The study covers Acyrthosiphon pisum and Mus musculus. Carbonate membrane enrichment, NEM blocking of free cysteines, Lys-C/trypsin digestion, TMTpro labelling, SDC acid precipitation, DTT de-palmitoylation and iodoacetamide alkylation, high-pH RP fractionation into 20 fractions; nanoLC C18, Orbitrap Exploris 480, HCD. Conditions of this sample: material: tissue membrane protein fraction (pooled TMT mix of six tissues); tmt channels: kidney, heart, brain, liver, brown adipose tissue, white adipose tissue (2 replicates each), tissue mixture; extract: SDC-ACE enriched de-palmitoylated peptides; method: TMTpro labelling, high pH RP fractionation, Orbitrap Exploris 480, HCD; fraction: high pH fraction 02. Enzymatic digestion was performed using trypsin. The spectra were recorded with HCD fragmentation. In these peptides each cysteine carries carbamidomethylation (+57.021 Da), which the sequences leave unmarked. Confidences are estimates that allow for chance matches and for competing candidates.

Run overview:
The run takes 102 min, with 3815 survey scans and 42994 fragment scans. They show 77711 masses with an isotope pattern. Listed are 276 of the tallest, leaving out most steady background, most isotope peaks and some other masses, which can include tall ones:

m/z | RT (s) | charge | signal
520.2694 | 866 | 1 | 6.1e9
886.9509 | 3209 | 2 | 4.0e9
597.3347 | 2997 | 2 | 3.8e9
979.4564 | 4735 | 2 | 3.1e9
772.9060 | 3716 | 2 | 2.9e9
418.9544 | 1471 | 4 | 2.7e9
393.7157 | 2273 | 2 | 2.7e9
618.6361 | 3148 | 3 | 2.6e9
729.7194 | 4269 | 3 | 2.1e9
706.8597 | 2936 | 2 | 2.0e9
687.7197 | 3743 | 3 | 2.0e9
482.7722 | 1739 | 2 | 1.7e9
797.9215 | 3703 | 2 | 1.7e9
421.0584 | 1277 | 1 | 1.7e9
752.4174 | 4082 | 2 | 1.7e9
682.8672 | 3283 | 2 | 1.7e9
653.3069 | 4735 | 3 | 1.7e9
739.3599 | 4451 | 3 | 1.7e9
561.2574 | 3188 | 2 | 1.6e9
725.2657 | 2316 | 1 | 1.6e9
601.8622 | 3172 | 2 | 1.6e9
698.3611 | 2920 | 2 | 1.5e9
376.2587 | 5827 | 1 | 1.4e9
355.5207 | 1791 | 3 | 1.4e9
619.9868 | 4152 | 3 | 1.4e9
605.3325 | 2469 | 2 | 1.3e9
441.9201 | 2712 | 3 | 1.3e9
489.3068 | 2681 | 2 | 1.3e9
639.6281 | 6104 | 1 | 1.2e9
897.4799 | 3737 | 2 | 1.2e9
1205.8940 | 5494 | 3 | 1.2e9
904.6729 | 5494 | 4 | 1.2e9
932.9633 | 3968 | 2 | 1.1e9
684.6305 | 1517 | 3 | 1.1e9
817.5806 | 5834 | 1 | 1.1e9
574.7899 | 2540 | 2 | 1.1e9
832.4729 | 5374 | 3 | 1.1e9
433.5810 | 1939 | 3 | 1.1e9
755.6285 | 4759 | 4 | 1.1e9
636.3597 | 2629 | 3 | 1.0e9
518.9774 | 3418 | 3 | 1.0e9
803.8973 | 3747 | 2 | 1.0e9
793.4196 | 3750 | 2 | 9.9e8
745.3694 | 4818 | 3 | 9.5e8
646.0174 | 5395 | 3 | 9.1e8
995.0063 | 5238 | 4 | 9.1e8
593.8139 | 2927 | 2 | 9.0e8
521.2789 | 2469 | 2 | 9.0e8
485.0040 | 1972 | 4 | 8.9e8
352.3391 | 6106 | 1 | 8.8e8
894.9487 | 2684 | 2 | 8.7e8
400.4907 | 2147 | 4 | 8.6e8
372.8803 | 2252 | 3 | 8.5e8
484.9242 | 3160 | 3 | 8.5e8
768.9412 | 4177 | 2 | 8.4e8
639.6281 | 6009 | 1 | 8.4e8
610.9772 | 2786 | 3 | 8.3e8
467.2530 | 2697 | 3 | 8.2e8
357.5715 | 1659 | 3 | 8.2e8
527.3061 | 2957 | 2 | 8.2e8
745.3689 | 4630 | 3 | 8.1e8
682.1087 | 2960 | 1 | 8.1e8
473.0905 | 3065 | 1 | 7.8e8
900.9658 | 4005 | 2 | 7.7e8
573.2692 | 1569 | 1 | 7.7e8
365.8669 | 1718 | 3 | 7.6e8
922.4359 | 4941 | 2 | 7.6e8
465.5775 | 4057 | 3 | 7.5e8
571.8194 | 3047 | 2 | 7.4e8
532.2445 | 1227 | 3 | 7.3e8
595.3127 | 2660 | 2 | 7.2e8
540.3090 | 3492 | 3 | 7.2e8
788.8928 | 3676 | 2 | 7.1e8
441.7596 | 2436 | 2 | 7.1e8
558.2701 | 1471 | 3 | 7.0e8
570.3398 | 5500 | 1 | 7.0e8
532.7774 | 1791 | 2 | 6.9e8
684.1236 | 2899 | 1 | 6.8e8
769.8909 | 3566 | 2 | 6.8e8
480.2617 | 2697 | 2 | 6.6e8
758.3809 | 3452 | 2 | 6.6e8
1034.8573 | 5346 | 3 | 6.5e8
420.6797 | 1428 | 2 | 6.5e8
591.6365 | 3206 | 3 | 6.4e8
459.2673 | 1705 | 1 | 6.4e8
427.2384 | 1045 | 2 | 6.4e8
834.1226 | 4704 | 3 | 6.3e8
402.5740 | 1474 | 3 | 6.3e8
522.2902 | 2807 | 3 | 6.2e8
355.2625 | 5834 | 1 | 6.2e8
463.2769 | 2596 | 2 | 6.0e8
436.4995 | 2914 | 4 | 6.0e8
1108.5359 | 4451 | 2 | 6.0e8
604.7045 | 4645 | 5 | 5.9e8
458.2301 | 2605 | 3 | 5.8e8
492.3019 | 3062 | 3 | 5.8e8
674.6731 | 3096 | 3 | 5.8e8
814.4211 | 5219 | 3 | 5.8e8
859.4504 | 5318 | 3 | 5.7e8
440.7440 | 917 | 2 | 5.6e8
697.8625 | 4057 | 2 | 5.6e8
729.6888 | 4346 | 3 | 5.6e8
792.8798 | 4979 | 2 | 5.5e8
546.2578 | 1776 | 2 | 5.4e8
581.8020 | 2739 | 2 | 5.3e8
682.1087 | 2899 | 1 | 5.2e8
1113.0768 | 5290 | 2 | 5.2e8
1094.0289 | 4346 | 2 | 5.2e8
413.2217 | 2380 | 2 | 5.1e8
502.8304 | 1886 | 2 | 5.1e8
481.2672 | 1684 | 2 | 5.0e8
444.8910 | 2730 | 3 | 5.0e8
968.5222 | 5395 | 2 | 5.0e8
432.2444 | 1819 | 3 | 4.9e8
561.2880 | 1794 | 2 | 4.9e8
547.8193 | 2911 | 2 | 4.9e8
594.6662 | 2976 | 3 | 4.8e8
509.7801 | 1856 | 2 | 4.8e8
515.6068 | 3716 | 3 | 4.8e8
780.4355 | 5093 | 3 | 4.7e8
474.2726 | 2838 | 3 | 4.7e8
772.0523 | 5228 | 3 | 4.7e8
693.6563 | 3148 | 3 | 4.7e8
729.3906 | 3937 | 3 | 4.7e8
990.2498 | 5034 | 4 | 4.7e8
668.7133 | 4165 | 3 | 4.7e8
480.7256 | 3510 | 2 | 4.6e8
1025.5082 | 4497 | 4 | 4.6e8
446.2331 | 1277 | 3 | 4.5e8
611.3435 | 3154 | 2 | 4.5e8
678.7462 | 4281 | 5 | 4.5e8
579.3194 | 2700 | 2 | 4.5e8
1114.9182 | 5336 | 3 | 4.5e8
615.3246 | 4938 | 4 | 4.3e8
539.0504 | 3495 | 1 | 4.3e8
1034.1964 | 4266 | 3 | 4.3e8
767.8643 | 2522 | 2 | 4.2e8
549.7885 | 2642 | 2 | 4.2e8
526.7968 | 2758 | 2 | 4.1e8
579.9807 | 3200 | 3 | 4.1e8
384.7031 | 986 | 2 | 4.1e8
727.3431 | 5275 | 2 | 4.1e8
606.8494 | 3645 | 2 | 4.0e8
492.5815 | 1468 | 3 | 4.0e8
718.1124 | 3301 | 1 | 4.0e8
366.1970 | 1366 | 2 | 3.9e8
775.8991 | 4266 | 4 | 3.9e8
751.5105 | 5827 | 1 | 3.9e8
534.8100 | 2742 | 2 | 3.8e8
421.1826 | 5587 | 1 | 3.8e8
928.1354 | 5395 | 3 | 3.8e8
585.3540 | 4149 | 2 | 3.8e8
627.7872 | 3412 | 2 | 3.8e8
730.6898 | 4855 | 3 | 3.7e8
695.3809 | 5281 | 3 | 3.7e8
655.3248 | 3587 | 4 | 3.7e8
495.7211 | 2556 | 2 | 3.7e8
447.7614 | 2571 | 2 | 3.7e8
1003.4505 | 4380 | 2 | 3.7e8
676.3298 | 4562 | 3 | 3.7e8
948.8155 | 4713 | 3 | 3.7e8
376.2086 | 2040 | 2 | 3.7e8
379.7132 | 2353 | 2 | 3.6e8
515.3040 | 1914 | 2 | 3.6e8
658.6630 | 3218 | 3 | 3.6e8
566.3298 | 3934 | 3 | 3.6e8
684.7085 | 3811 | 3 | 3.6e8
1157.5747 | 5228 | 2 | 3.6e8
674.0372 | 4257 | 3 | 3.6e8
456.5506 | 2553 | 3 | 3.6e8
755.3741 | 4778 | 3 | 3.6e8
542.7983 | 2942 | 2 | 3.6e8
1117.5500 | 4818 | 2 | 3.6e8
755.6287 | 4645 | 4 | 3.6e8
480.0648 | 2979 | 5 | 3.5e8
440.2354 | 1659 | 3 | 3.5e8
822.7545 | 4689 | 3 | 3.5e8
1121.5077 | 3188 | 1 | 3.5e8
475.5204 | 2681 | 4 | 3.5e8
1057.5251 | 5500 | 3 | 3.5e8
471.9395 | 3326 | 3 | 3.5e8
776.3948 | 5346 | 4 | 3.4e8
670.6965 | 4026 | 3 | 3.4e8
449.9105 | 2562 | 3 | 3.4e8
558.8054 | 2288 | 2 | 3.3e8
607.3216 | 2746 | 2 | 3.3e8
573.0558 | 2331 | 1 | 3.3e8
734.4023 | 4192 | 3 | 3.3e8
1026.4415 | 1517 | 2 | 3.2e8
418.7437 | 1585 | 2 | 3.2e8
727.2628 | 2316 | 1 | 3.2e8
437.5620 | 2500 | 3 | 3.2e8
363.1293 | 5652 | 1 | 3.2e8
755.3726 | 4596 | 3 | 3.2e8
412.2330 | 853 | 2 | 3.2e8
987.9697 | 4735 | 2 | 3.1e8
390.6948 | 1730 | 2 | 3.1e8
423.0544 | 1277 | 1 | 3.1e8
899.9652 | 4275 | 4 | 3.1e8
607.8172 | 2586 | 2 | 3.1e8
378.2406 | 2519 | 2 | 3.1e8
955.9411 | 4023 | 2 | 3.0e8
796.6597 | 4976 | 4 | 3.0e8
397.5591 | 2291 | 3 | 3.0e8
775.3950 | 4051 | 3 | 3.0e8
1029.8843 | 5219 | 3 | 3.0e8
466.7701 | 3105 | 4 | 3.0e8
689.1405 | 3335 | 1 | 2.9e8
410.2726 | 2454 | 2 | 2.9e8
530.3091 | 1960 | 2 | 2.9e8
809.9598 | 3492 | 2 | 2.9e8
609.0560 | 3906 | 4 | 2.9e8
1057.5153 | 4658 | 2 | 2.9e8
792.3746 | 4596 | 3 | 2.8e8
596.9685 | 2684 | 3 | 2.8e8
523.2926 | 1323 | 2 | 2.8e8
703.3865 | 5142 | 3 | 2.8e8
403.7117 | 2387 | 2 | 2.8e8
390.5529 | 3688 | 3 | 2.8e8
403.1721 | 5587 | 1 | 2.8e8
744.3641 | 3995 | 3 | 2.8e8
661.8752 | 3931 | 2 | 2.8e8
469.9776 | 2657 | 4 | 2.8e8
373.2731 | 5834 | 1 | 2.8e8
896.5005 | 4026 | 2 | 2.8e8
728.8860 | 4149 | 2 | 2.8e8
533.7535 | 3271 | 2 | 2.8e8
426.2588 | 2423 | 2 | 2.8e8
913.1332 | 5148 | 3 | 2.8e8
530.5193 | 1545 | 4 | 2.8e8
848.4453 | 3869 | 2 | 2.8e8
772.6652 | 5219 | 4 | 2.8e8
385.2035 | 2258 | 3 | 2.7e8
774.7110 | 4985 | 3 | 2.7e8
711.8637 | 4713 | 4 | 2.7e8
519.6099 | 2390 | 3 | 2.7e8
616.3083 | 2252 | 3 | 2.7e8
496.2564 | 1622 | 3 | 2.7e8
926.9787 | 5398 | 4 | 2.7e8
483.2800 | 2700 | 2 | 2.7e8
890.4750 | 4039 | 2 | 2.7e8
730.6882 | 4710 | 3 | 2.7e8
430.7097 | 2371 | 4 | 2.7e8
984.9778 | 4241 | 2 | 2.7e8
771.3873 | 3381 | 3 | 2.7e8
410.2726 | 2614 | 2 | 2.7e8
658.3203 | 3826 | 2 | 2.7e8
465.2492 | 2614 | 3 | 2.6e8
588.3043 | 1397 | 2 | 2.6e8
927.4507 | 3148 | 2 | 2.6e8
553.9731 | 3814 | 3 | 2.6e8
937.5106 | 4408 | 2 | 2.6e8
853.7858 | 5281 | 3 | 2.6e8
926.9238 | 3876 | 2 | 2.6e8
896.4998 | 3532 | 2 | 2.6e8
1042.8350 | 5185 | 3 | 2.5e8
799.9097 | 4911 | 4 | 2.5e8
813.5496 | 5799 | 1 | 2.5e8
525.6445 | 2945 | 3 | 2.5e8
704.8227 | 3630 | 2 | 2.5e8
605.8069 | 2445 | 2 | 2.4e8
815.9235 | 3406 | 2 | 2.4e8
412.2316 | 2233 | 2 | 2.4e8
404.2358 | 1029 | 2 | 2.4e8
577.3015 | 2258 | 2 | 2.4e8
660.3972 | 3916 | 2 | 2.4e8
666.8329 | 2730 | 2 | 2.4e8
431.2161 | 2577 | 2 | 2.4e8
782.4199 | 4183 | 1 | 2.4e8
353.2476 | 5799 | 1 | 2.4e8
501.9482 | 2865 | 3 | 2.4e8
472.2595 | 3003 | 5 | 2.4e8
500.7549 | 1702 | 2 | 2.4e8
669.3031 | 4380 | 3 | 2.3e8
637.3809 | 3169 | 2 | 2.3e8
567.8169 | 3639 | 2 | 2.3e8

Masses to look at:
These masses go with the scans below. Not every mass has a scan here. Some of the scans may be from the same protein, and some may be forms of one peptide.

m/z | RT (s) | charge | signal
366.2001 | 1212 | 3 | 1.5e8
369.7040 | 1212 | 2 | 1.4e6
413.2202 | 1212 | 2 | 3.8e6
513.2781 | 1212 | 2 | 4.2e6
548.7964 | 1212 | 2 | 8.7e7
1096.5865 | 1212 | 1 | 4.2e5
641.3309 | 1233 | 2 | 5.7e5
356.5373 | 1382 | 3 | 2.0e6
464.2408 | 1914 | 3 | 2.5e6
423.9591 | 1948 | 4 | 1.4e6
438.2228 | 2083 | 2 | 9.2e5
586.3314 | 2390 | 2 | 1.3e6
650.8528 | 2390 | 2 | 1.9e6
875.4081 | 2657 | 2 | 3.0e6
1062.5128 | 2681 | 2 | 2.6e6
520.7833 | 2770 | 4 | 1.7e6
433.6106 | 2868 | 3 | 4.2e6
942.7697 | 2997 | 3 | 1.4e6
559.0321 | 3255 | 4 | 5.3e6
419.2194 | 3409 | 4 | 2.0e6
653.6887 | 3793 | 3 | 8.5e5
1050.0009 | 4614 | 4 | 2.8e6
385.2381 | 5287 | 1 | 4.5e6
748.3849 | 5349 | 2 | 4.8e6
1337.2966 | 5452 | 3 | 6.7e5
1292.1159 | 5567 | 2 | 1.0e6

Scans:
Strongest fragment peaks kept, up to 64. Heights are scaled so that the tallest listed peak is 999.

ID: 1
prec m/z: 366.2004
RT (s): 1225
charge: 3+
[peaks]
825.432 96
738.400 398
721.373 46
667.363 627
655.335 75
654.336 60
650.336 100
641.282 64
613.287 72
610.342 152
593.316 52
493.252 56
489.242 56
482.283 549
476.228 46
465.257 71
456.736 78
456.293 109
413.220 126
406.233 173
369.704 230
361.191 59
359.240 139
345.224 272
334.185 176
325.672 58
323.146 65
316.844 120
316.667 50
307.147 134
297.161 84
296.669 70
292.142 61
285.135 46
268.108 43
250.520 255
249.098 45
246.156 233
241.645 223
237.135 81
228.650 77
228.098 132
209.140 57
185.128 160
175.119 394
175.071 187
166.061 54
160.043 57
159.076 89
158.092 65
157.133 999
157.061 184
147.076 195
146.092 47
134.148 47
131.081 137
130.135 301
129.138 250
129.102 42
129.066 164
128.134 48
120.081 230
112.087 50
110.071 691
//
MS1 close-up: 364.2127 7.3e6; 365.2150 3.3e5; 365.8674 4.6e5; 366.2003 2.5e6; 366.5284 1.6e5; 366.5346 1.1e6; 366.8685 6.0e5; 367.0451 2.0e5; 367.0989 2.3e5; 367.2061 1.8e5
Candidate: ALSSAGQHVAR
Assignment confidence: 99%
Fragment matches:
157.13  a(2)
110.07  imm. H
667.36  y(6)
482.28  y(4)
738.40  y(7)
175.12  y(1)
345.22  y(3)
246.16  y(2)
369.70  y(7)++
241.65  y(4)++
147.08  internal SS-CO
175.07  internal SS
157.06  internal SS-H2O
334.19  y(6)++
129.07  internal AG
185.13  b(2)
610.34  y(5)
131.08  internal SA-CO
413.22  y(8)++
650.34  y(6)-NH3
825.43  y(8)
159.08  internal SA
297.16  y(5)-NH3++
237.14  internal HV
456.74  y(9)++
465.26  y(4)-NH3
158.09  y(1)-NH3
323.15  internal GQH
361.19  y(7)-NH3++
325.67  y(6)-NH3++
209.14  internal HV-CO
593.32  y(5)-NH3
112.09  imm. R-NH3
721.37  y(7)-NH3

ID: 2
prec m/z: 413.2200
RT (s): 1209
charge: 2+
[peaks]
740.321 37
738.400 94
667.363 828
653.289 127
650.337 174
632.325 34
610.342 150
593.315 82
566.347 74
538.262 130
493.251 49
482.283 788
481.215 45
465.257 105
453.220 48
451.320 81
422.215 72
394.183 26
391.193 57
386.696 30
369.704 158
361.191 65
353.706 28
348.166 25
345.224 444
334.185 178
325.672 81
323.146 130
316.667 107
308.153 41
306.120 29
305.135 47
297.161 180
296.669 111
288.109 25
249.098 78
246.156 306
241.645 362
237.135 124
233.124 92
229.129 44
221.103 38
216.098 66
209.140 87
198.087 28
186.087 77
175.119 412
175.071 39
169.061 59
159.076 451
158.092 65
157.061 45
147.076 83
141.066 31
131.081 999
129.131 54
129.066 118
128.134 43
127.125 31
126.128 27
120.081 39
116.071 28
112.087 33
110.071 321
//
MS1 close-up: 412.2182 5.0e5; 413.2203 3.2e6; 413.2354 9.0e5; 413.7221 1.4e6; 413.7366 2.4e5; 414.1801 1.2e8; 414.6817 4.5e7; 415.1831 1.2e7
Compared with scan 1, the neutral mass is about 271.15 Da lighter. The two peak together, so the shorter may have broken off the longer in the ion source. The peaks in common include scan 1's y(3), y(4), y(4)++, y(5), y(6), y(6)++, y(7) and y(7)++.
Candidate: SAGQHVAR
Assignment confidence: 99%
Fragment matches:
131.08  a(2)
667.36  y(6)
482.28  y(4)
159.08  b(2)
345.22  y(3)
175.12  y(1)
241.65  y(4)++
110.07  imm. H
246.16  y(2)
297.16  y(5)-NH3++
334.19  y(6)++
650.34  y(6)-NH3
369.70  y(7)++
610.34  y(5)
323.15  internal GQH
237.14  internal HV
129.07  internal AG
465.26  y(4)-NH3
738.40  y(7)
209.14  internal HV-CO
593.32  y(5)-NH3
325.67  y(6)-NH3++
186.09  internal GQ
422.22  internal GQHV
216.10  b(3)
158.09  y(1)-NH3
361.19  y(7)-NH3++
453.22  a(5)
481.22  b(5)
229.13  y(2)-NH3
112.09  imm. R-NH3
141.07  b(2)-H2O
198.09  b(3)-H2O
394.18  internal AGQH

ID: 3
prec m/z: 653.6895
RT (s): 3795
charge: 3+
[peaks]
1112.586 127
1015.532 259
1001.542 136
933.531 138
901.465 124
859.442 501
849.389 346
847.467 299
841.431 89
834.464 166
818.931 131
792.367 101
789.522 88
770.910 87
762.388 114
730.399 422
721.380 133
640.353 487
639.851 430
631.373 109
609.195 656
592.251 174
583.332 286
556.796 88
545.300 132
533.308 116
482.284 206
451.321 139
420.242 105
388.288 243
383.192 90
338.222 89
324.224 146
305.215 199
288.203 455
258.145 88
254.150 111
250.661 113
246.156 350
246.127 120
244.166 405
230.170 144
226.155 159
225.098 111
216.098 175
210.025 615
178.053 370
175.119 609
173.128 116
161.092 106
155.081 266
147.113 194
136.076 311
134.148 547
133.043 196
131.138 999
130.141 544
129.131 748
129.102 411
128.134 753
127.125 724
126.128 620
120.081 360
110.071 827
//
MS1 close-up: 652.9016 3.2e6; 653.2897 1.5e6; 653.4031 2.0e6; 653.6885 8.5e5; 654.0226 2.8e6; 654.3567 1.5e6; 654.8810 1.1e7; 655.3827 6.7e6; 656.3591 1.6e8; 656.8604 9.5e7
Candidate: SGAVKIYGAPGVEFTGLHR
Assignment confidence: 99%
Fragment matches:
110.07  imm. H
175.12  y(1)
859.44  y(7)
730.40  y(6)
120.08  imm. F
136.08  imm. Y
847.47  b(9)
583.33  y(5)
1015.53  y(9)
482.28  y(4)
216.10  b(3)
1001.54  b(11)
1112.59  y(10)
254.15  internal PGV
383.19  internal PGVE
841.43  y(7)-H2O
556.80  y(10)++

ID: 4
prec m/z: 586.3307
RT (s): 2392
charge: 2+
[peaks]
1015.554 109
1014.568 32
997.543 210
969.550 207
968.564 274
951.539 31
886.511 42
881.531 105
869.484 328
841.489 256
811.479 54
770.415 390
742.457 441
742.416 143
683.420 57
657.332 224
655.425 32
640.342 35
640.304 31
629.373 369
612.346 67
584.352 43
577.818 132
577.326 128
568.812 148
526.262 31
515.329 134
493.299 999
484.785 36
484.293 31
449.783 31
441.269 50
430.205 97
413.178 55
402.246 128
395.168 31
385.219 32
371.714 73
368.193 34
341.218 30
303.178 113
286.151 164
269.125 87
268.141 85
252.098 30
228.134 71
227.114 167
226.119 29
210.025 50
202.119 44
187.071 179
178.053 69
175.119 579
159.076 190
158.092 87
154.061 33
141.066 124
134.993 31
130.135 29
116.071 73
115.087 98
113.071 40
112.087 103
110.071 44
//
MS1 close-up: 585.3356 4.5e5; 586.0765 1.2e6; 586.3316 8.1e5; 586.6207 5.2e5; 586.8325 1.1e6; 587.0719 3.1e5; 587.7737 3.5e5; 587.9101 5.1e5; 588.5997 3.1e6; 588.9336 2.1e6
Candidate: GESRLNLVQR
Assignment confidence: 99%
Fragment matches:
493.30  y(8)++
175.12  y(1)
742.46  y(6)
770.42  b(7)
629.37  y(5)
869.48  b(8)
968.56  y(8)-NH3
841.49  a(8)
657.33  b(6)
997.54  b(9)
969.55  a(9)
159.08  a(2)
187.07  b(2)
286.15  y(2)-NH3
742.42  a(7)
515.33  y(4)
577.82  precursor-NH3++
402.25  y(3)
577.33  precursor-H2O++
303.18  y(2)
881.53  y(7)-NH3
112.09  imm. R-NH3
430.21  b(4)
158.09  y(1)-NH3
228.13  internal LN
612.35  y(5)-NH3
413.18  b(4)-NH3
441.27  y(7)-NH3++
484.79  y(8)-NH3++
385.22  y(3)-NH3
526.26  b(5)-NH3
484.29  y(8)-H2O++
640.30  b(6)-NH3
449.78  y(7)++
341.22  internal LNL

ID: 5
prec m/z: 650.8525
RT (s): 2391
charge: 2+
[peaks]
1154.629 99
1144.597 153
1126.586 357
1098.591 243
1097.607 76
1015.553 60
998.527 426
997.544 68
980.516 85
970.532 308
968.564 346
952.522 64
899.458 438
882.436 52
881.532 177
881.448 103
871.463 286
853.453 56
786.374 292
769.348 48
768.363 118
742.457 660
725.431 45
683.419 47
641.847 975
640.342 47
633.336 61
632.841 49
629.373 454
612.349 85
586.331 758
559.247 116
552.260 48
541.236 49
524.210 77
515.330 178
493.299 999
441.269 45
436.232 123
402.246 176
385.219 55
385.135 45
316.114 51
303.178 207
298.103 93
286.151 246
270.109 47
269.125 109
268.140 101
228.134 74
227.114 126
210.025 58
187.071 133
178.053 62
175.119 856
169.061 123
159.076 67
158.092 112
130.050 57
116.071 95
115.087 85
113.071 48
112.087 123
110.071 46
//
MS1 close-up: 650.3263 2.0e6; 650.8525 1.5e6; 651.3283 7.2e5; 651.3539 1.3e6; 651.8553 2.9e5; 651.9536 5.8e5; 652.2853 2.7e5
Compared with scan 4, the neutral mass is about 129.04 Da heavier. The two peak together, so the shorter may have broken off the longer in the ion source. Recurring here: scan 4's y(1), y(2), y(3), y(4), y(5), y(6) and y(8)++. Shifted by that mass: scan 4's b(2) to 316.11 (b(3) here), b(4) to 559.25 (b(5) here), b(6) to 786.37 (b(7) here), b(7) to 899.46 (b(8) here), b(8) to 998.53 (b(9) here).
Candidate: EGESRLNLVQR
Assignment confidence: 99%
Fragment matches:
493.30  y(8)++
641.85  precursor-H2O++
175.12  y(1)
586.33  y(10)++
742.46  y(6)
629.37  y(5)
899.46  b(8)
998.53  b(9)
1126.59  b(10)
968.56  y(8)-NH3
970.53  a(9)
786.37  b(7)
871.46  a(8)
286.15  y(2)-NH3
1098.59  a(10)
303.18  y(2)
515.33  y(4)
881.53  y(7)-NH3
402.25  y(3)
187.07  b(2)
169.06  b(2)-H2O
112.09  imm. R-NH3
768.36  b(7)-H2O
559.25  b(5)
158.09  y(1)-NH3
881.45  b(8)-H2O
1154.63  y(10)-NH3
298.10  b(3)-H2O
980.52  b(9)-H2O
612.35  y(5)-NH3
1097.61  y(9)-NH3
228.13  internal LN
159.08  a(2)
385.22  y(3)-NH3
882.44  b(8)-NH3
316.11  b(3)
541.24  b(5)-H2O
769.35  b(7)-NH3
385.14  b(4)-H2O
725.43  y(6)-NH3
441.27  y(7)-NH3++

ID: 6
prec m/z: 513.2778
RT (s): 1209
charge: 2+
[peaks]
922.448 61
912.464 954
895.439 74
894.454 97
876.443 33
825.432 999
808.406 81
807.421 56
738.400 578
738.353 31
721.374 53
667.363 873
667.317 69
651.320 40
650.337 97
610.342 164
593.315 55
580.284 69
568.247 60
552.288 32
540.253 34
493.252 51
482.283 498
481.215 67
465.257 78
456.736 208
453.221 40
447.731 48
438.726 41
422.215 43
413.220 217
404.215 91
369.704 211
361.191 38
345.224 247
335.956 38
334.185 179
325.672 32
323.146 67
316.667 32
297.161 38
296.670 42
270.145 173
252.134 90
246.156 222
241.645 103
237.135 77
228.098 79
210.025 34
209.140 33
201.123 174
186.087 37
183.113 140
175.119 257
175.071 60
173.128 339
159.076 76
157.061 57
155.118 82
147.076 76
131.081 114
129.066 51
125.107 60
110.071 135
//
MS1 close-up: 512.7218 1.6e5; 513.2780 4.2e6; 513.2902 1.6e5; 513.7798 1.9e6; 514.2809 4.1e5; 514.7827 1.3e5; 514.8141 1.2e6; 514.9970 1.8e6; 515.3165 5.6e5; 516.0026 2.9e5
Compared with scan 1, the neutral mass is about 71.04 Da lighter. The two peak together, so the shorter may have broken off the longer in the ion source. Recurring here: scan 1's y(5), y(6), y(6)++, y(7), y(7)++, y(8), y(8)++ and y(9)++.
Candidate: LSSAGQHVAR
Assignment confidence: 99%
Fragment matches:
825.43  y(8)
912.46  y(9)
667.36  y(6)
738.40  y(7)
482.28  y(4)
173.13  a(2)
175.12  y(1)
345.22  y(3)
246.16  y(2)
413.22  y(8)++
369.70  y(7)++
456.74  y(9)++
334.19  y(6)++
201.12  b(2)
270.15  b(3)-H2O
610.34  y(5)
183.11  b(2)-H2O
110.07  imm. H
131.08  internal SA-CO
894.45  y(9)-H2O
650.34  y(6)-NH3
404.22  y(8)-H2O++
808.41  y(8)-NH3
465.26  y(4)-NH3
237.14  internal HV
147.08  internal SS-CO
159.08  internal SA
895.44  y(9)-NH3
323.15  internal GQH
175.07  internal SS
157.06  internal SS-H2O
807.42  y(8)-H2O
593.32  y(5)-NH3
721.37  y(7)-NH3
129.07  internal AG
447.73  y(9)-H2O++
422.22  internal GQHV
361.19  y(7)-NH3++
297.16  y(5)-NH3++
186.09  internal GQ
209.14  internal HV-CO
325.67  y(6)-NH3++

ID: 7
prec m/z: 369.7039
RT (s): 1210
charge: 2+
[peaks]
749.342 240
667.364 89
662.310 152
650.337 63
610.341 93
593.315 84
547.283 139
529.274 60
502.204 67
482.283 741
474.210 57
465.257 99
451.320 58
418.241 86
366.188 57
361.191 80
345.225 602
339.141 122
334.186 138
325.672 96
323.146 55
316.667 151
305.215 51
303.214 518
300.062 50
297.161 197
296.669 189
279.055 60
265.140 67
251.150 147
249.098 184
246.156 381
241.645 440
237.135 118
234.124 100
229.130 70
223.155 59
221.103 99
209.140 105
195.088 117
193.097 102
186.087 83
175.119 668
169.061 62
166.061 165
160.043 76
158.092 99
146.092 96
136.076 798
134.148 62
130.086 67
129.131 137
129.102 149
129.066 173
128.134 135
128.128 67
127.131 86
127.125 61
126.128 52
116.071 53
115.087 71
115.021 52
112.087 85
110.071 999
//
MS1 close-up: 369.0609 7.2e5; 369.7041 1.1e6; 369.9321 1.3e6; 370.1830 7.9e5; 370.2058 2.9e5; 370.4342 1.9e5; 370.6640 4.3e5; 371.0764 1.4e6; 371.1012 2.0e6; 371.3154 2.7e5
Against scan 2, the neutral mass is about 87.03 Da lighter. The two peak together, so the shorter may have broken off the longer in the ion source. Shared peaks include scan 2's y(1), y(2), y(3), y(4), y(4)++, y(5), y(6) and y(6)++. Moved by the same mass: that scan's b(3) to 129.07 (b(2) here).
Candidate: AGQHVAR
Assignment confidence: 99%
Fragment matches:
110.07  imm. H
482.28  y(4)
175.12  y(1)
345.23  y(3)
241.65  y(4)++
246.16  y(2)
297.16  y(5)-NH3++
129.07  b(2)
334.19  y(6)++
237.14  internal HV
209.14  internal HV-CO
158.09  y(1)-NH3
465.26  y(4)-NH3
325.67  y(6)-NH3++
610.34  y(5)
667.36  y(6)
112.09  imm. R-NH3
593.32  y(5)-NH3
186.09  internal GQ
361.19  precursor-NH3++
229.13  a(3)
650.34  y(6)-NH3
323.15  internal GQH

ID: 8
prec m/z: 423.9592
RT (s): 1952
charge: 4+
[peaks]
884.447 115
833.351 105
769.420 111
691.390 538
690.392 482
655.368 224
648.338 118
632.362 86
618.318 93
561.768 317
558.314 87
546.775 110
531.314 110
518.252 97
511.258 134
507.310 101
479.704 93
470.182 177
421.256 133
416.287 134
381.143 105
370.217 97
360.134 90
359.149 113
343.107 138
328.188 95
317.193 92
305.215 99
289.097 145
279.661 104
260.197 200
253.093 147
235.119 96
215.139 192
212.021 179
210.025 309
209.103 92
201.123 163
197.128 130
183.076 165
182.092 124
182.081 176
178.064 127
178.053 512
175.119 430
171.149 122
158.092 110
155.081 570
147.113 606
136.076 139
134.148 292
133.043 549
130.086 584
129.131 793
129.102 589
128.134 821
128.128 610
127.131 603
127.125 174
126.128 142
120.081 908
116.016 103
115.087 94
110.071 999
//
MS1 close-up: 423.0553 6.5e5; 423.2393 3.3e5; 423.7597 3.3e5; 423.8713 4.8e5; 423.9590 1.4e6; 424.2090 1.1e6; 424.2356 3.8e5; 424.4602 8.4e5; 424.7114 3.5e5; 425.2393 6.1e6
Candidate: QACQLAHDHTDGVIK
Assignment confidence: 99%
Fragment matches:
110.07  imm. H
147.11  y(1)
129.10  y(1)-H2O
130.09  y(1)-NH3
133.04  imm. C(cam)
260.20  y(2)
470.18  b(4)-H2O
183.08  b(2)-NH3
343.11  b(3)-NH3
511.26  y(9)++
416.29  y(4)
182.09  b(2)-H2O
884.45  y(8)
769.42  y(7)
546.78  y(10)++
531.31  y(5)
360.13  b(3)
632.36  y(6)

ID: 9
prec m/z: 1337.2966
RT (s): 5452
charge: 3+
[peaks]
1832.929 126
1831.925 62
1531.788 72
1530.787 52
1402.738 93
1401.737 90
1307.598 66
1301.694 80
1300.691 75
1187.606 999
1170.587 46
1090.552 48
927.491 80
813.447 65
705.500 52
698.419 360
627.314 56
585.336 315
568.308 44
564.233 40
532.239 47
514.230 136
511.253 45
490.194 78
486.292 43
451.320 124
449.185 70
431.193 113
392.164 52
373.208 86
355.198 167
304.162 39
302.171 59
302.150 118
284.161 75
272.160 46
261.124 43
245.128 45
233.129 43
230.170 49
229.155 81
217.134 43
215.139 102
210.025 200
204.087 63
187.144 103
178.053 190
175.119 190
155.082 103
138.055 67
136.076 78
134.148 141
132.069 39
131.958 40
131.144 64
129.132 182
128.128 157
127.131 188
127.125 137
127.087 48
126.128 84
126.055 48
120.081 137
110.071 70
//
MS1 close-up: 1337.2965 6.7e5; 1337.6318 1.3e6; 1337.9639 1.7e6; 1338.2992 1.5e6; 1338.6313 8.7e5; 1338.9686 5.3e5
Candidate: TLSAISSSTDPTSYDGFGPFM(+15.99)PGFETIPYNDLPALER
Assignment confidence: 90%
Fragment matches:
1187.61  y(10)
698.42  y(6)
585.34  y(5)
175.12  y(1)
355.20  b(4)-H2O
120.08  imm. F
1832.93  y(16) 13C
302.15  internal FGP
431.19  internal PGFE
187.14  a(2)
155.08  internal GP
215.14  b(2)
1402.74  y(12) 13C
1401.74  y(12)
373.21  b(4)
927.49  y(8)
1301.69  y(11) 13C
490.19  internal PYND
136.08  imm. Y
284.16  b(3)-H2O
1300.69  y(11)
1531.79  y(13) 13C
449.19  internal GPFM(+15.99)
813.45  y(7)
1831.93  y(16)
302.17  b(3)
392.16  internal PFM(+15.99)
1530.79  y(13)
127.09  internal GP-CO
1090.55  y(9)
532.24  internal PGFET
1170.59  y(10)-NH3
272.16  internal LSA
245.13  internal PF
568.31  y(5)-NH3
217.13  internal PF-CO
486.29  b(5)
261.12  internal PY
233.13  internal PY-CO
564.23  internal PTSYD
304.16  y(2)

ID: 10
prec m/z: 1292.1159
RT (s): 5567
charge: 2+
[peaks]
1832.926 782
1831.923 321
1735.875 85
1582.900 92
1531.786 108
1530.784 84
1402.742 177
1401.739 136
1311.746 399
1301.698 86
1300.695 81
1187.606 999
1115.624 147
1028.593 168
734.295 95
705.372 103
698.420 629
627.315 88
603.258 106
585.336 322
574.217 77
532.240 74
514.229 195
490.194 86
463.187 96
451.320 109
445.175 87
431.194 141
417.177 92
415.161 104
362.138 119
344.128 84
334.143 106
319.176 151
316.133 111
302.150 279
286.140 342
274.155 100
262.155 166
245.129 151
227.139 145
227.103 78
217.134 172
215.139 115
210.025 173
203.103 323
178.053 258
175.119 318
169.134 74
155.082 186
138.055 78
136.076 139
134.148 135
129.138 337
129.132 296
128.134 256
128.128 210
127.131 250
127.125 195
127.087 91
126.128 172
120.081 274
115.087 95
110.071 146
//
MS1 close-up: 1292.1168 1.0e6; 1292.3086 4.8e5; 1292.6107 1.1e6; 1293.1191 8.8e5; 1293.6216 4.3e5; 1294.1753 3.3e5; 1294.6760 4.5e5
Compared with scan 9, this peptide measures about 1426.65 Da lighter. Recurring here: scan 9's y(1), y(5), y(6), y(10), y(11), y(12), y(13) and y(16).
Candidate: DGFGPFMPGFETIPYNDLPALER
Assignment confidence: 90%
Fragment matches:
1187.61  y(10)
698.42  y(6)
585.34  y(5)
1831.92  y(16)
175.12  y(1)
302.15  internal FGP
120.08  imm. F
1402.74  y(12) 13C
431.19  internal PGFE
136.08  imm. Y
1401.74  y(12)
1531.79  y(13) 13C
603.26  b(6)-H2O
734.30  b(7)-H2O
1301.70  y(11) 13C
490.19  internal PYND
1530.78  y(13)
1300.70  y(11)
532.24  internal PGFET

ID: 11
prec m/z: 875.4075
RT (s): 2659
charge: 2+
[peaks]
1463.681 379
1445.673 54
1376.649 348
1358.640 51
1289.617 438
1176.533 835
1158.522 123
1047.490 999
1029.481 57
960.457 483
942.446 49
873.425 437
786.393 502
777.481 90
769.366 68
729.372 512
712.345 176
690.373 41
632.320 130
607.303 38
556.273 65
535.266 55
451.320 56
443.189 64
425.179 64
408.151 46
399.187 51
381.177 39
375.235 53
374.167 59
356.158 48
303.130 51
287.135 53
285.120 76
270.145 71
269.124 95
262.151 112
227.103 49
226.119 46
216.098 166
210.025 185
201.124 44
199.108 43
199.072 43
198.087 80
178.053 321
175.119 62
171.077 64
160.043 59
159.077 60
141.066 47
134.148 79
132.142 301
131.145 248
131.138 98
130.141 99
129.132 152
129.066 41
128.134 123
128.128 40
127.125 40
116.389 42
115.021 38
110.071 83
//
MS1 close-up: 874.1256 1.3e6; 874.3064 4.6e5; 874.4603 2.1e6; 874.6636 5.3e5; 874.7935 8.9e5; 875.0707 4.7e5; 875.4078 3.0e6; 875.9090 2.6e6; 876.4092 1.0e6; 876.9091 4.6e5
Candidate: ASQSSLESSSGPPCIRS
Assignment confidence: 99%
Fragment matches:
1047.49  y(10)
1176.53  y(11)
729.37  y(6)
786.39  y(7)
960.46  y(9)
1289.62  y(12)
873.43  y(8)
1463.68  y(14)
1376.65  y(13)
712.35  y(6)-NH3
216.10  internal SQ
632.32  y(5)
1158.52  y(11)-H2O
262.15  y(2)
269.12  b(3)-H2O
198.09  internal SQ-H2O
285.12  internal SQS-H2O
769.37  y(7)-NH3
556.27  b(6)-H2O
443.19  b(5)-H2O
159.08  b(2)
374.17  b(4)
1029.48  y(10)-H2O
535.27  y(4)
1445.67  y(14)-H2O
375.24  y(3)
287.14  b(3)
303.13  internal SQS
1358.64  y(13)-H2O
942.45  y(9)-H2O
356.16  b(4)-H2O
141.07  b(2)-H2O
201.12  internal SL

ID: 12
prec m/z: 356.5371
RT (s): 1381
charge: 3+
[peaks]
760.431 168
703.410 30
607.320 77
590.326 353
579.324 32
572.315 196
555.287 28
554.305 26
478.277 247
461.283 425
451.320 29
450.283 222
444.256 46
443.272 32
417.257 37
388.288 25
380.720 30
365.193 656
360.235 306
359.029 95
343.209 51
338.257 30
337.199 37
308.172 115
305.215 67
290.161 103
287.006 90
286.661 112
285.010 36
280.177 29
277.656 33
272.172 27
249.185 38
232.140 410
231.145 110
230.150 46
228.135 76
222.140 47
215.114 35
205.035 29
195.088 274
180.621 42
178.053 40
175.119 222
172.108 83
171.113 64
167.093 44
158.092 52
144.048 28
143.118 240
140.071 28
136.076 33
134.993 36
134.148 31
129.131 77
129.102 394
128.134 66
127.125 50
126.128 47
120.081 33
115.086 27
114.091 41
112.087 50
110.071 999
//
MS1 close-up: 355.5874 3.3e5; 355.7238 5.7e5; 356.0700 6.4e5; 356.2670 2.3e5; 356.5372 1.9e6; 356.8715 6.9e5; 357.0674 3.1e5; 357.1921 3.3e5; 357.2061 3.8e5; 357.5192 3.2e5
Candidate: HGLGIETKGR
Assignment confidence: 99%
Fragment matches:
110.07  imm. H
365.19  b(4)
461.28  y(4)
232.14  y(2)
590.33  y(5)
360.24  y(3)
195.09  b(2)
478.28  b(5)
143.12  internal GL-CO
450.28  a(5)
175.12  y(1)
572.32  y(5)-H2O
760.43  y(7)
308.17  b(3)
286.66  y(5)-H2O++
231.15  y(4)++
290.16  b(3)-H2O
172.11  y(3)-NH3++
607.32  b(6)
228.14  internal GLG
171.11  internal GL
158.09  y(1)-NH3
343.21  y(3)-NH3
112.09  imm. R-NH3
222.14  y(4)-H2O++
444.26  y(4)-NH3
230.15  internal TK
167.09  a(2)
180.62  y(3)++
337.20  a(4)
215.11  y(2)-NH3
579.32  a(6)
443.27  y(4)-H2O
703.41  y(6)
380.72  y(7)++
280.18  a(3)

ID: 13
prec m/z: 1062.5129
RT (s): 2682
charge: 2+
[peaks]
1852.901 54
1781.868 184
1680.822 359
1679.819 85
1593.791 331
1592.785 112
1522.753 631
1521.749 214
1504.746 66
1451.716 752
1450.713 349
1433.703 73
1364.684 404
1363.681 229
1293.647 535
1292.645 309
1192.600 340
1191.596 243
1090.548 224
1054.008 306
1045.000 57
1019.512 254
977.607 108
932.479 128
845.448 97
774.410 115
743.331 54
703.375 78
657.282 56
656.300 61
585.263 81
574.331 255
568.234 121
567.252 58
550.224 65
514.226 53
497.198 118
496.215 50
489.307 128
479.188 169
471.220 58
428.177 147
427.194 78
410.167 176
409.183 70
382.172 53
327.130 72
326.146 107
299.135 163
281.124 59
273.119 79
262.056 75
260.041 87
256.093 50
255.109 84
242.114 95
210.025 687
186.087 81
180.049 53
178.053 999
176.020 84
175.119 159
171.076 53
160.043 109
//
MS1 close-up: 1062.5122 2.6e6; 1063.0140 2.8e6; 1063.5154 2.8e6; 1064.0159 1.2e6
Candidate: QGSATSAASATTASSAAEGTLQR
Assignment confidence: 99%
Fragment matches:
1450.71  y(15)
1192.60  y(12) 13C
1292.65  y(13)
1054.01  precursor-NH3++
574.33  y(5)
1019.51  y(10)
1191.60  y(12)
1363.68  y(14)
1090.55  y(11)
1521.75  y(16)
175.12  y(1)
428.18  b(5)-NH3
932.48  y(9)
774.41  y(7)
1592.79  y(17)
326.15  b(4)-H2O
845.45  y(8)
1679.82  y(18)
255.11  b(3)-H2O
585.26  b(7)-H2O
186.09  b(2)
273.12  b(3)
427.19  b(5)-H2O
703.38  y(6)
327.13  b(4)-NH3
656.30  b(8)-H2O
657.28  b(8)-NH3
743.33  b(9)-H2O
514.23  b(6)-H2O
256.09  b(3)-NH3

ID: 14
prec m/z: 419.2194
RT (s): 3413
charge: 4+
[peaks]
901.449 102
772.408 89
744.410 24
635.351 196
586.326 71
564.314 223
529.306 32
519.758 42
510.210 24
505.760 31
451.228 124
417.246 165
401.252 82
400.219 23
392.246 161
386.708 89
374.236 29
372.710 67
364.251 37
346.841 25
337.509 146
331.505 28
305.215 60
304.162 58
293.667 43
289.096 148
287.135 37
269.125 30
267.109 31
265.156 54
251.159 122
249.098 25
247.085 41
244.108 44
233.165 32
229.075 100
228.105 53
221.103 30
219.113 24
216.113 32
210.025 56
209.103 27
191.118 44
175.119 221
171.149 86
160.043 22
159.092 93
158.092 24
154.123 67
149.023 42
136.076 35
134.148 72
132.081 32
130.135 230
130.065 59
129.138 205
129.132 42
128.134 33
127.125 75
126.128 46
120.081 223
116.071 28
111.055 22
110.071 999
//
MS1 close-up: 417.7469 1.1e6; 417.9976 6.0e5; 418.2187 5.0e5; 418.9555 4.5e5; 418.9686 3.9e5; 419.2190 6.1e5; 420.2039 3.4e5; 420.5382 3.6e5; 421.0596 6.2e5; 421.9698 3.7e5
Candidate: no peptide assigned

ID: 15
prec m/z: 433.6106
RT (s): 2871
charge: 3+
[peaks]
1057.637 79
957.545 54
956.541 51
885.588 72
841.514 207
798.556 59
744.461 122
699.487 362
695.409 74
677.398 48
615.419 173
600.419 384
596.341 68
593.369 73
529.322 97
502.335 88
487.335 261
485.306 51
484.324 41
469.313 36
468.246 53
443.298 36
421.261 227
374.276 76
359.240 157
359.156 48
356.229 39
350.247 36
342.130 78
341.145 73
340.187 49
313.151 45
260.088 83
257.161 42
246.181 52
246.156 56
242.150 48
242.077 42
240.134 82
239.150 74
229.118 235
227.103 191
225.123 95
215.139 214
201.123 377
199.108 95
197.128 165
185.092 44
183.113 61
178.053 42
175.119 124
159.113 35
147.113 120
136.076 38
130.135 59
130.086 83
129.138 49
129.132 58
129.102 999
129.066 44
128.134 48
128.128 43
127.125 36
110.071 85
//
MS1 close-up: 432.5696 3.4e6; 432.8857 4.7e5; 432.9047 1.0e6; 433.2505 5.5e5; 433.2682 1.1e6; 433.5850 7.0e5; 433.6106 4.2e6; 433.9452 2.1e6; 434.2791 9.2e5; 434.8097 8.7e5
Candidate: LKGDSVVLKIAR
Assignment confidence: 99%
Fragment matches:
600.42  y(5)
699.49  y(6)
487.34  y(4)
359.24  y(3)
175.12  y(1)
529.32  y(10)++
199.11  b(4)-NH3++
260.09  internal GDS
1057.64  y(10)
593.37  y(11)++
885.59  y(8)
798.56  y(7)
246.16  y(2)
359.16  internal GDSV
242.08  internal GDS-H2O
443.30  y(8)++
350.25  y(6)++

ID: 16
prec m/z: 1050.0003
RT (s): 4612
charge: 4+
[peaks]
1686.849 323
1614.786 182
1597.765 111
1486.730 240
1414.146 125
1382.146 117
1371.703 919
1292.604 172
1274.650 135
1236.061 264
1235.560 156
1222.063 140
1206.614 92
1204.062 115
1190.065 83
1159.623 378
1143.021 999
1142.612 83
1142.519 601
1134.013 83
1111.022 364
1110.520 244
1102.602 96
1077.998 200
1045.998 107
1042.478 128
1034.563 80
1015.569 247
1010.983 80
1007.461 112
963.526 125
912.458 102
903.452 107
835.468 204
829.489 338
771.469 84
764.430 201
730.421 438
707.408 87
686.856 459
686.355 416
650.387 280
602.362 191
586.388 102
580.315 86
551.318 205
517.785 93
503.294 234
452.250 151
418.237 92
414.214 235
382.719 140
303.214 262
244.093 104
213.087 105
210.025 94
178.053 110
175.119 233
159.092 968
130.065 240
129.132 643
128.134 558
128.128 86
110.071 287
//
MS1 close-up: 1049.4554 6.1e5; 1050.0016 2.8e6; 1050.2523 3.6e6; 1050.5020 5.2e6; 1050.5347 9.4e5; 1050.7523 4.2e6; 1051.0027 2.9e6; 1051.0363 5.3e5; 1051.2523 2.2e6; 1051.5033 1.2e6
Candidate: YRMVVGGAQAGDSGTYHCTAAEWIQDPDGSWVQVAEKR at M+1
Assignment confidence: 90%
Fragment matches:
159.09  imm. W
1371.70  y(12)
686.86  y(12)++ 13C
730.42  y(6)
686.36  y(12)++
1159.62  y(10)
829.49  y(7)
110.07  imm. H
303.21  y(2)
1015.57  y(8)
1486.73  y(13)
414.21  internal WVQ
503.29  y(4)
175.12  y(1)
602.36  y(5)
1614.79  y(14)
1292.60  b(13)
1274.65  y(11)
1597.77  y(14)-NH3
244.09  internal AGD
1102.60  y(9)
580.32  y(10)++

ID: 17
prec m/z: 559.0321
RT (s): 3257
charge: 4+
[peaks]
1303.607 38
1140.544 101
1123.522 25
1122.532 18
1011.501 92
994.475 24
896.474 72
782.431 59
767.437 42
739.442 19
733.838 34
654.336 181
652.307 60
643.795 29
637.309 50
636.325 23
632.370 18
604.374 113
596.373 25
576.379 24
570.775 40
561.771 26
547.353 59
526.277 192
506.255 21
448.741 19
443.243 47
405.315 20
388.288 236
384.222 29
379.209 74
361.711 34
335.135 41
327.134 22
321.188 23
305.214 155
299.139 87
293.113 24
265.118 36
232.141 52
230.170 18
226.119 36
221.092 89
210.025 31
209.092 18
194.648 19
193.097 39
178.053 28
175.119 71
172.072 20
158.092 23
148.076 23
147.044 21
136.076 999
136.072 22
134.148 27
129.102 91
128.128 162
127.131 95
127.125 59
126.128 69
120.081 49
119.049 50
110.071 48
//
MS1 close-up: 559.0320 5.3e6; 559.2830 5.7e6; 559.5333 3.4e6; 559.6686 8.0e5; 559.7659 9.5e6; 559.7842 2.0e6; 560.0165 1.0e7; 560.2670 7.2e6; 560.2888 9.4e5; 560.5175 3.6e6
Candidate: no confident match

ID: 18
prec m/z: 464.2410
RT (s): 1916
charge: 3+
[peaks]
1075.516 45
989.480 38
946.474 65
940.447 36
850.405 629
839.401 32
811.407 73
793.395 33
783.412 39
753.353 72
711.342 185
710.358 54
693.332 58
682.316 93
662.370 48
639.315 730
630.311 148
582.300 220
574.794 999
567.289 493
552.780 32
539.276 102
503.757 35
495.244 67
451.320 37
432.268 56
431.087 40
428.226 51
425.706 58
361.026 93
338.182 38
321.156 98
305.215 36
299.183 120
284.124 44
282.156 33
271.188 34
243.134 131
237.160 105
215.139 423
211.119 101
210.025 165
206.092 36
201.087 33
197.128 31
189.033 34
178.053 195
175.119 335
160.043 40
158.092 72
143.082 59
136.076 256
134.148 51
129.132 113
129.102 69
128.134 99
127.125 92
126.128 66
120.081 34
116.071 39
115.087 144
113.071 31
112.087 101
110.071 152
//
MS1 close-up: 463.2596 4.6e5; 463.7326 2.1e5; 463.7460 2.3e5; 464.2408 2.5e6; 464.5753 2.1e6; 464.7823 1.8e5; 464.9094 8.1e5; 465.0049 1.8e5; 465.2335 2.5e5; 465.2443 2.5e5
Candidate: LEAARPADAGTYR
Assignment confidence: 99%
Fragment matches:
574.79  y(11)++
639.32  y(12)++
850.41  y(8)
567.29  y(5)
215.14  a(2)
175.12  y(1)
136.08  imm. Y
630.31  y(12)-H2O++
115.09  internal AA-CO
243.13  b(2)
299.18  internal AAR
539.28  y(10)++
112.09  imm. R-NH3
321.16  y(2)-NH3
682.32  y(6)
753.35  y(7)
158.09  y(1)-NH3
495.24  y(9)-NH3++
143.08  internal AA
425.71  y(8)++
428.23  internal EAAR
284.12  internal PAD
338.18  y(2)
989.48  y(9)-NH3
503.76  y(9)++
201.09  internal EA

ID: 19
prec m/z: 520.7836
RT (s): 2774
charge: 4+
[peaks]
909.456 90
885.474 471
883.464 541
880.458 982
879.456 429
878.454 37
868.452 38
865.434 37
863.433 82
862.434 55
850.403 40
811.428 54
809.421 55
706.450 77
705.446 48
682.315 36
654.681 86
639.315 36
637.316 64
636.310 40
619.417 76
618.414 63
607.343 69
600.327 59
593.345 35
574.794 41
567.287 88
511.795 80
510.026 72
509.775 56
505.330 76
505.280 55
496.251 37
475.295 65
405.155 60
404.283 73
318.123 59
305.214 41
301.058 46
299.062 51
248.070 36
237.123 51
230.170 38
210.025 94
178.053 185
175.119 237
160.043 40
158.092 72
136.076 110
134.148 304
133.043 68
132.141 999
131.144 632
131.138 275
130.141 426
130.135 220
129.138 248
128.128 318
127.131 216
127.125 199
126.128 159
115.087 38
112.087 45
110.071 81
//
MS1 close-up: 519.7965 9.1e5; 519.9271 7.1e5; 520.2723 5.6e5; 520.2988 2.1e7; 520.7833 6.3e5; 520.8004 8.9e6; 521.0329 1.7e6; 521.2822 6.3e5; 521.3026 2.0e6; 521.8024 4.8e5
Relative to scan 18, this peptide measures about 689.40 Da heavier. Shared peaks include scan 18's y(1), y(5), y(6), y(8), y(11)++ and y(12)++.
Candidate: TYRLRLEAARPADAGTYR
Assignment confidence: 90%
Fragment matches:
175.12  y(1)
136.08  imm. Y
567.29  y(5)
158.09  y(1)-NH3
607.34  b(10)-NH3++
505.28  b(13)+++
237.12  a(2)
112.09  imm. R-NH3
574.79  y(11)++
850.40  y(8)
496.25  y(4)
682.32  y(6)
639.32  y(12)++

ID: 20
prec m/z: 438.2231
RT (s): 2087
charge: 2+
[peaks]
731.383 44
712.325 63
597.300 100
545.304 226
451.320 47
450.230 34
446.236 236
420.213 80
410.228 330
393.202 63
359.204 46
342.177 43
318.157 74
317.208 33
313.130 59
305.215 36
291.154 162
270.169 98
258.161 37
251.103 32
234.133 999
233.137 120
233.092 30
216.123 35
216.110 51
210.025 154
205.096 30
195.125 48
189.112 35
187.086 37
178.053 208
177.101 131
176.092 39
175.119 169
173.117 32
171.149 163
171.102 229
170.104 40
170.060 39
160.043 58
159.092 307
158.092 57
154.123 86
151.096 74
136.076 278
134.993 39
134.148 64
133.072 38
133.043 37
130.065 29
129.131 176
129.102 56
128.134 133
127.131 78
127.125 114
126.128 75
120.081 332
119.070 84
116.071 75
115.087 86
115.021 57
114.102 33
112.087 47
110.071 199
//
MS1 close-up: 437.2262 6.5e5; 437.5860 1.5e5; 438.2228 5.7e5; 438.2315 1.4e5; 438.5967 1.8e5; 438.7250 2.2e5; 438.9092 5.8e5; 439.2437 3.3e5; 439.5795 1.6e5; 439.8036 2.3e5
Candidate: GSWVSPSR
Assignment confidence: 99%
Fragment matches:
159.09  imm. W
446.24  y(4)
545.30  y(5)
175.12  y(1)
313.13  b(3)-H2O
158.09  y(1)-NH3
112.09  imm. R-NH3
359.20  y(3)
731.38  y(6)
342.18  y(3)-NH3

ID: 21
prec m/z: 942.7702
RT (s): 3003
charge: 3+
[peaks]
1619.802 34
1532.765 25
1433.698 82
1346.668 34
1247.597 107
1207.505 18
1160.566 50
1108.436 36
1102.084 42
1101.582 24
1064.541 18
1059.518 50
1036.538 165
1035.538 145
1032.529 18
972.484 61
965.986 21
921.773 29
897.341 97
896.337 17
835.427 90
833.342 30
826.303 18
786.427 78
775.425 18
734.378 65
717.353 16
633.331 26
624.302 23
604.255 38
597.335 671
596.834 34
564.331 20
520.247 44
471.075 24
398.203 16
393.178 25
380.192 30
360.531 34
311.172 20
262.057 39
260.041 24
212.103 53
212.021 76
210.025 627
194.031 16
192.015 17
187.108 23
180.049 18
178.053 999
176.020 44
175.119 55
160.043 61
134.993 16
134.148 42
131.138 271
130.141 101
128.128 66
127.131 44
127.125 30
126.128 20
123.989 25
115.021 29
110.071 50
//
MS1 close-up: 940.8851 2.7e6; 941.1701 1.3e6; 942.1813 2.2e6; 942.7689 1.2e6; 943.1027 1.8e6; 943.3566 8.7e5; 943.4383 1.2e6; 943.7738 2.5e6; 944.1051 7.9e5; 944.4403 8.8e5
Candidate: unknown

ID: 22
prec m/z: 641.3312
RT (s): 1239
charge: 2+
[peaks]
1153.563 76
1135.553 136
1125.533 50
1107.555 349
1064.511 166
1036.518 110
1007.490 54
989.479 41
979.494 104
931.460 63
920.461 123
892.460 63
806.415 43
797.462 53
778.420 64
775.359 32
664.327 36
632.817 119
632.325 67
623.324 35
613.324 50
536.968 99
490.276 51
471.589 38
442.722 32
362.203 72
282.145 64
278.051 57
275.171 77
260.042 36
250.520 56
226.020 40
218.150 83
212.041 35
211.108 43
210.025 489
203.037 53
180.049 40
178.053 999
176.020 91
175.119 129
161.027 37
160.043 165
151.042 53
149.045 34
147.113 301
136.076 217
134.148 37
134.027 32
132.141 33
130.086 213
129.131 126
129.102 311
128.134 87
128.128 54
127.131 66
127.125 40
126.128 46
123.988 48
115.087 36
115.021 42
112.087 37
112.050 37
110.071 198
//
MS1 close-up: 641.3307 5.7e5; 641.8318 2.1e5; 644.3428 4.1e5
Candidate: YGIRQSTNSGAK
Assignment confidence: 99%
Fragment matches:
1107.56  a(11)
129.10  y(1)-H2O
147.11  y(1)
136.08  imm. Y
130.09  y(1)-NH3
1064.51  b(10)
1135.55  b(11)
920.46  b(8)
632.82  precursor-NH3++
1036.52  a(10)
979.49  a(9)
218.15  y(2)
275.17  y(3)
362.20  y(4)
632.33  precursor-H2O++
778.42  a(7)
931.46  y(9)-NH3
892.46  a(8)
1007.49  b(9)
490.28  b(4)
806.42  b(7)
989.48  b(9)-H2O
112.09  imm. R-NH3
664.33  y(7)
775.36  y(8)-NH3

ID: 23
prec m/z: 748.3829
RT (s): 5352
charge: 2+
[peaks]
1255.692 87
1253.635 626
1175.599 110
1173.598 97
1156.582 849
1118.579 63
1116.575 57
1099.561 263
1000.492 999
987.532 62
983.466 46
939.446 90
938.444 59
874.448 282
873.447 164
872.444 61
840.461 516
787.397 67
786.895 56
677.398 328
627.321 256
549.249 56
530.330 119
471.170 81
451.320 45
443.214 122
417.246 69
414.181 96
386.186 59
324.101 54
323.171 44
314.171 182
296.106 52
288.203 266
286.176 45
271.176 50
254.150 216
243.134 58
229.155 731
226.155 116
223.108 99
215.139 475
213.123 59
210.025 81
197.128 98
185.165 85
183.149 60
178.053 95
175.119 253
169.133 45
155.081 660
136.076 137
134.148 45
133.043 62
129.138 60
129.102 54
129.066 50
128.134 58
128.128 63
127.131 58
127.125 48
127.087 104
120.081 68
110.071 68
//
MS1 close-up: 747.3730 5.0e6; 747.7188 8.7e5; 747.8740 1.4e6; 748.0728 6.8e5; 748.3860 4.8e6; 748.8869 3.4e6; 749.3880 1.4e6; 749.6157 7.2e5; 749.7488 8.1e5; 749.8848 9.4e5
Candidate: EIPGVCYFLELR
Assignment confidence: 99%
Fragment matches:
1000.49  y(7)
1156.58  y(9)
155.08  internal PG
1253.64  y(10)
840.46  y(6)
215.14  a(2)
677.40  y(5)
288.20  y(2)
1099.56  y(8)
627.32  y(10)++
175.12  y(1)
254.15  internal PGV
136.08  imm. Y
530.33  y(4)
127.09  internal PG-CO
414.18  internal PGVC
471.17  internal CYF
417.25  y(3)
120.08  imm. F
133.04  imm. C(cam)
243.13  b(2)
324.10  internal CY
296.11  internal CY-CO
271.18  y(2)-NH3
983.47  y(7)-NH3

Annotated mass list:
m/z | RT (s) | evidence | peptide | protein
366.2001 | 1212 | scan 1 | ALSSAGQHVAR | Hspg2
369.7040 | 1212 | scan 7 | AGQHVAR | Hspg2
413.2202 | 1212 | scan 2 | SAGQHVAR | Hspg2
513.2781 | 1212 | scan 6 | LSSAGQHVAR | Hspg2
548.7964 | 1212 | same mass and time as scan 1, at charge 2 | ALSSAGQHVAR | Hspg2
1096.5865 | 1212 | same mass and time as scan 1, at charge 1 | ALSSAGQHVAR | Hspg2
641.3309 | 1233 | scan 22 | YGIRQSTNSGAK | Jph2
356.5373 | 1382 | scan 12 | HGLGIETKGR | Jph2
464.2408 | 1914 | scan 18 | LEAARPADAGTYR | Igsf8
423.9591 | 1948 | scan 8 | QACQLAHDHTDGVIK | Cyp4a10
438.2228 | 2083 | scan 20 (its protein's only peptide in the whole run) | GSWVSPSR | Tmem121b (rests on one peptide)
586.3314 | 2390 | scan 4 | GESRLNLVQR | Ldha (or a close relative)
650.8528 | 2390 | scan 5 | EGESRLNLVQR | Ldha (or a close relative)
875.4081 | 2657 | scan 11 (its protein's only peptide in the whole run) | ASQSSLESSSGPPCIRS | Rims1 (rests on one peptide)
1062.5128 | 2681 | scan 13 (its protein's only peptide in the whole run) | QGSATSAASATTASSAAEGTLQR | Dusp15 (rests on one peptide)
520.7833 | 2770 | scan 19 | TYRLRLEAARPADAGTYR | Igsf8
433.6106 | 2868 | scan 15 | LKGDSVVLKIAR | Igsf8
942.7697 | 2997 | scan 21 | unknown | -
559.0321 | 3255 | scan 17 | unknown | -
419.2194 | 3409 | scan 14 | unknown | -
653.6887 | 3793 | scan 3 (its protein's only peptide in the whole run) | SGAVKIYGAPGVEFTGLHR | Llgl1 (rests on one peptide)
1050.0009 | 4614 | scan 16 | YRMVVGGAQAGDSGTYHCTAAEWIQDPDGSWVQVAEKR at M+1 | Igsf8
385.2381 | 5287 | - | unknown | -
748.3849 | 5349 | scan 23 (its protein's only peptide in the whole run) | EIPGVCYFLELR | Gucy1a2 (rests on one peptide)
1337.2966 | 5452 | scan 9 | TLSAISSSTDPTSYDGFGPFM(+15.99)PGFETIPYNDLPALER | Oat
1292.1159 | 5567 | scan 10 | DGFGPFMPGFETIPYNDLPALER | Oat

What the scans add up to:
- Scans 1, 2, 6 and 7: 4 peptides of Basement membrane-specific heparan sulfate proteoglycan core protein (Hspg2, Q05793). These scans cover residues 1934-1944 of its 3707 residues.
- Scans 4 and 5: 2 peptides of L-lactate dehydrogenase A chain (Ldha, P06151). These scans cover residues 102-112 of its 332 residues. Each could also come from a close relative.
- Scans 9 and 10: 2 peptides of Ornithine aminotransferase, mitochondrial (Oat, P29758). These scans cover residues 181-217 of its 439 residues.
- Scans 12 and 22: 2 peptides of Junctophilin-2 (Jph2, Q9ET78). These scans cover residues 70-79 and 94-105 of its 696 residues.
- Scans 15, 16, 18 and 19: 4 peptides of Immunoglobulin superfamily member 8 (Igsf8, Q8R366). These scans cover residues 103-114, 251-288 and 386-403 of its 611 residues.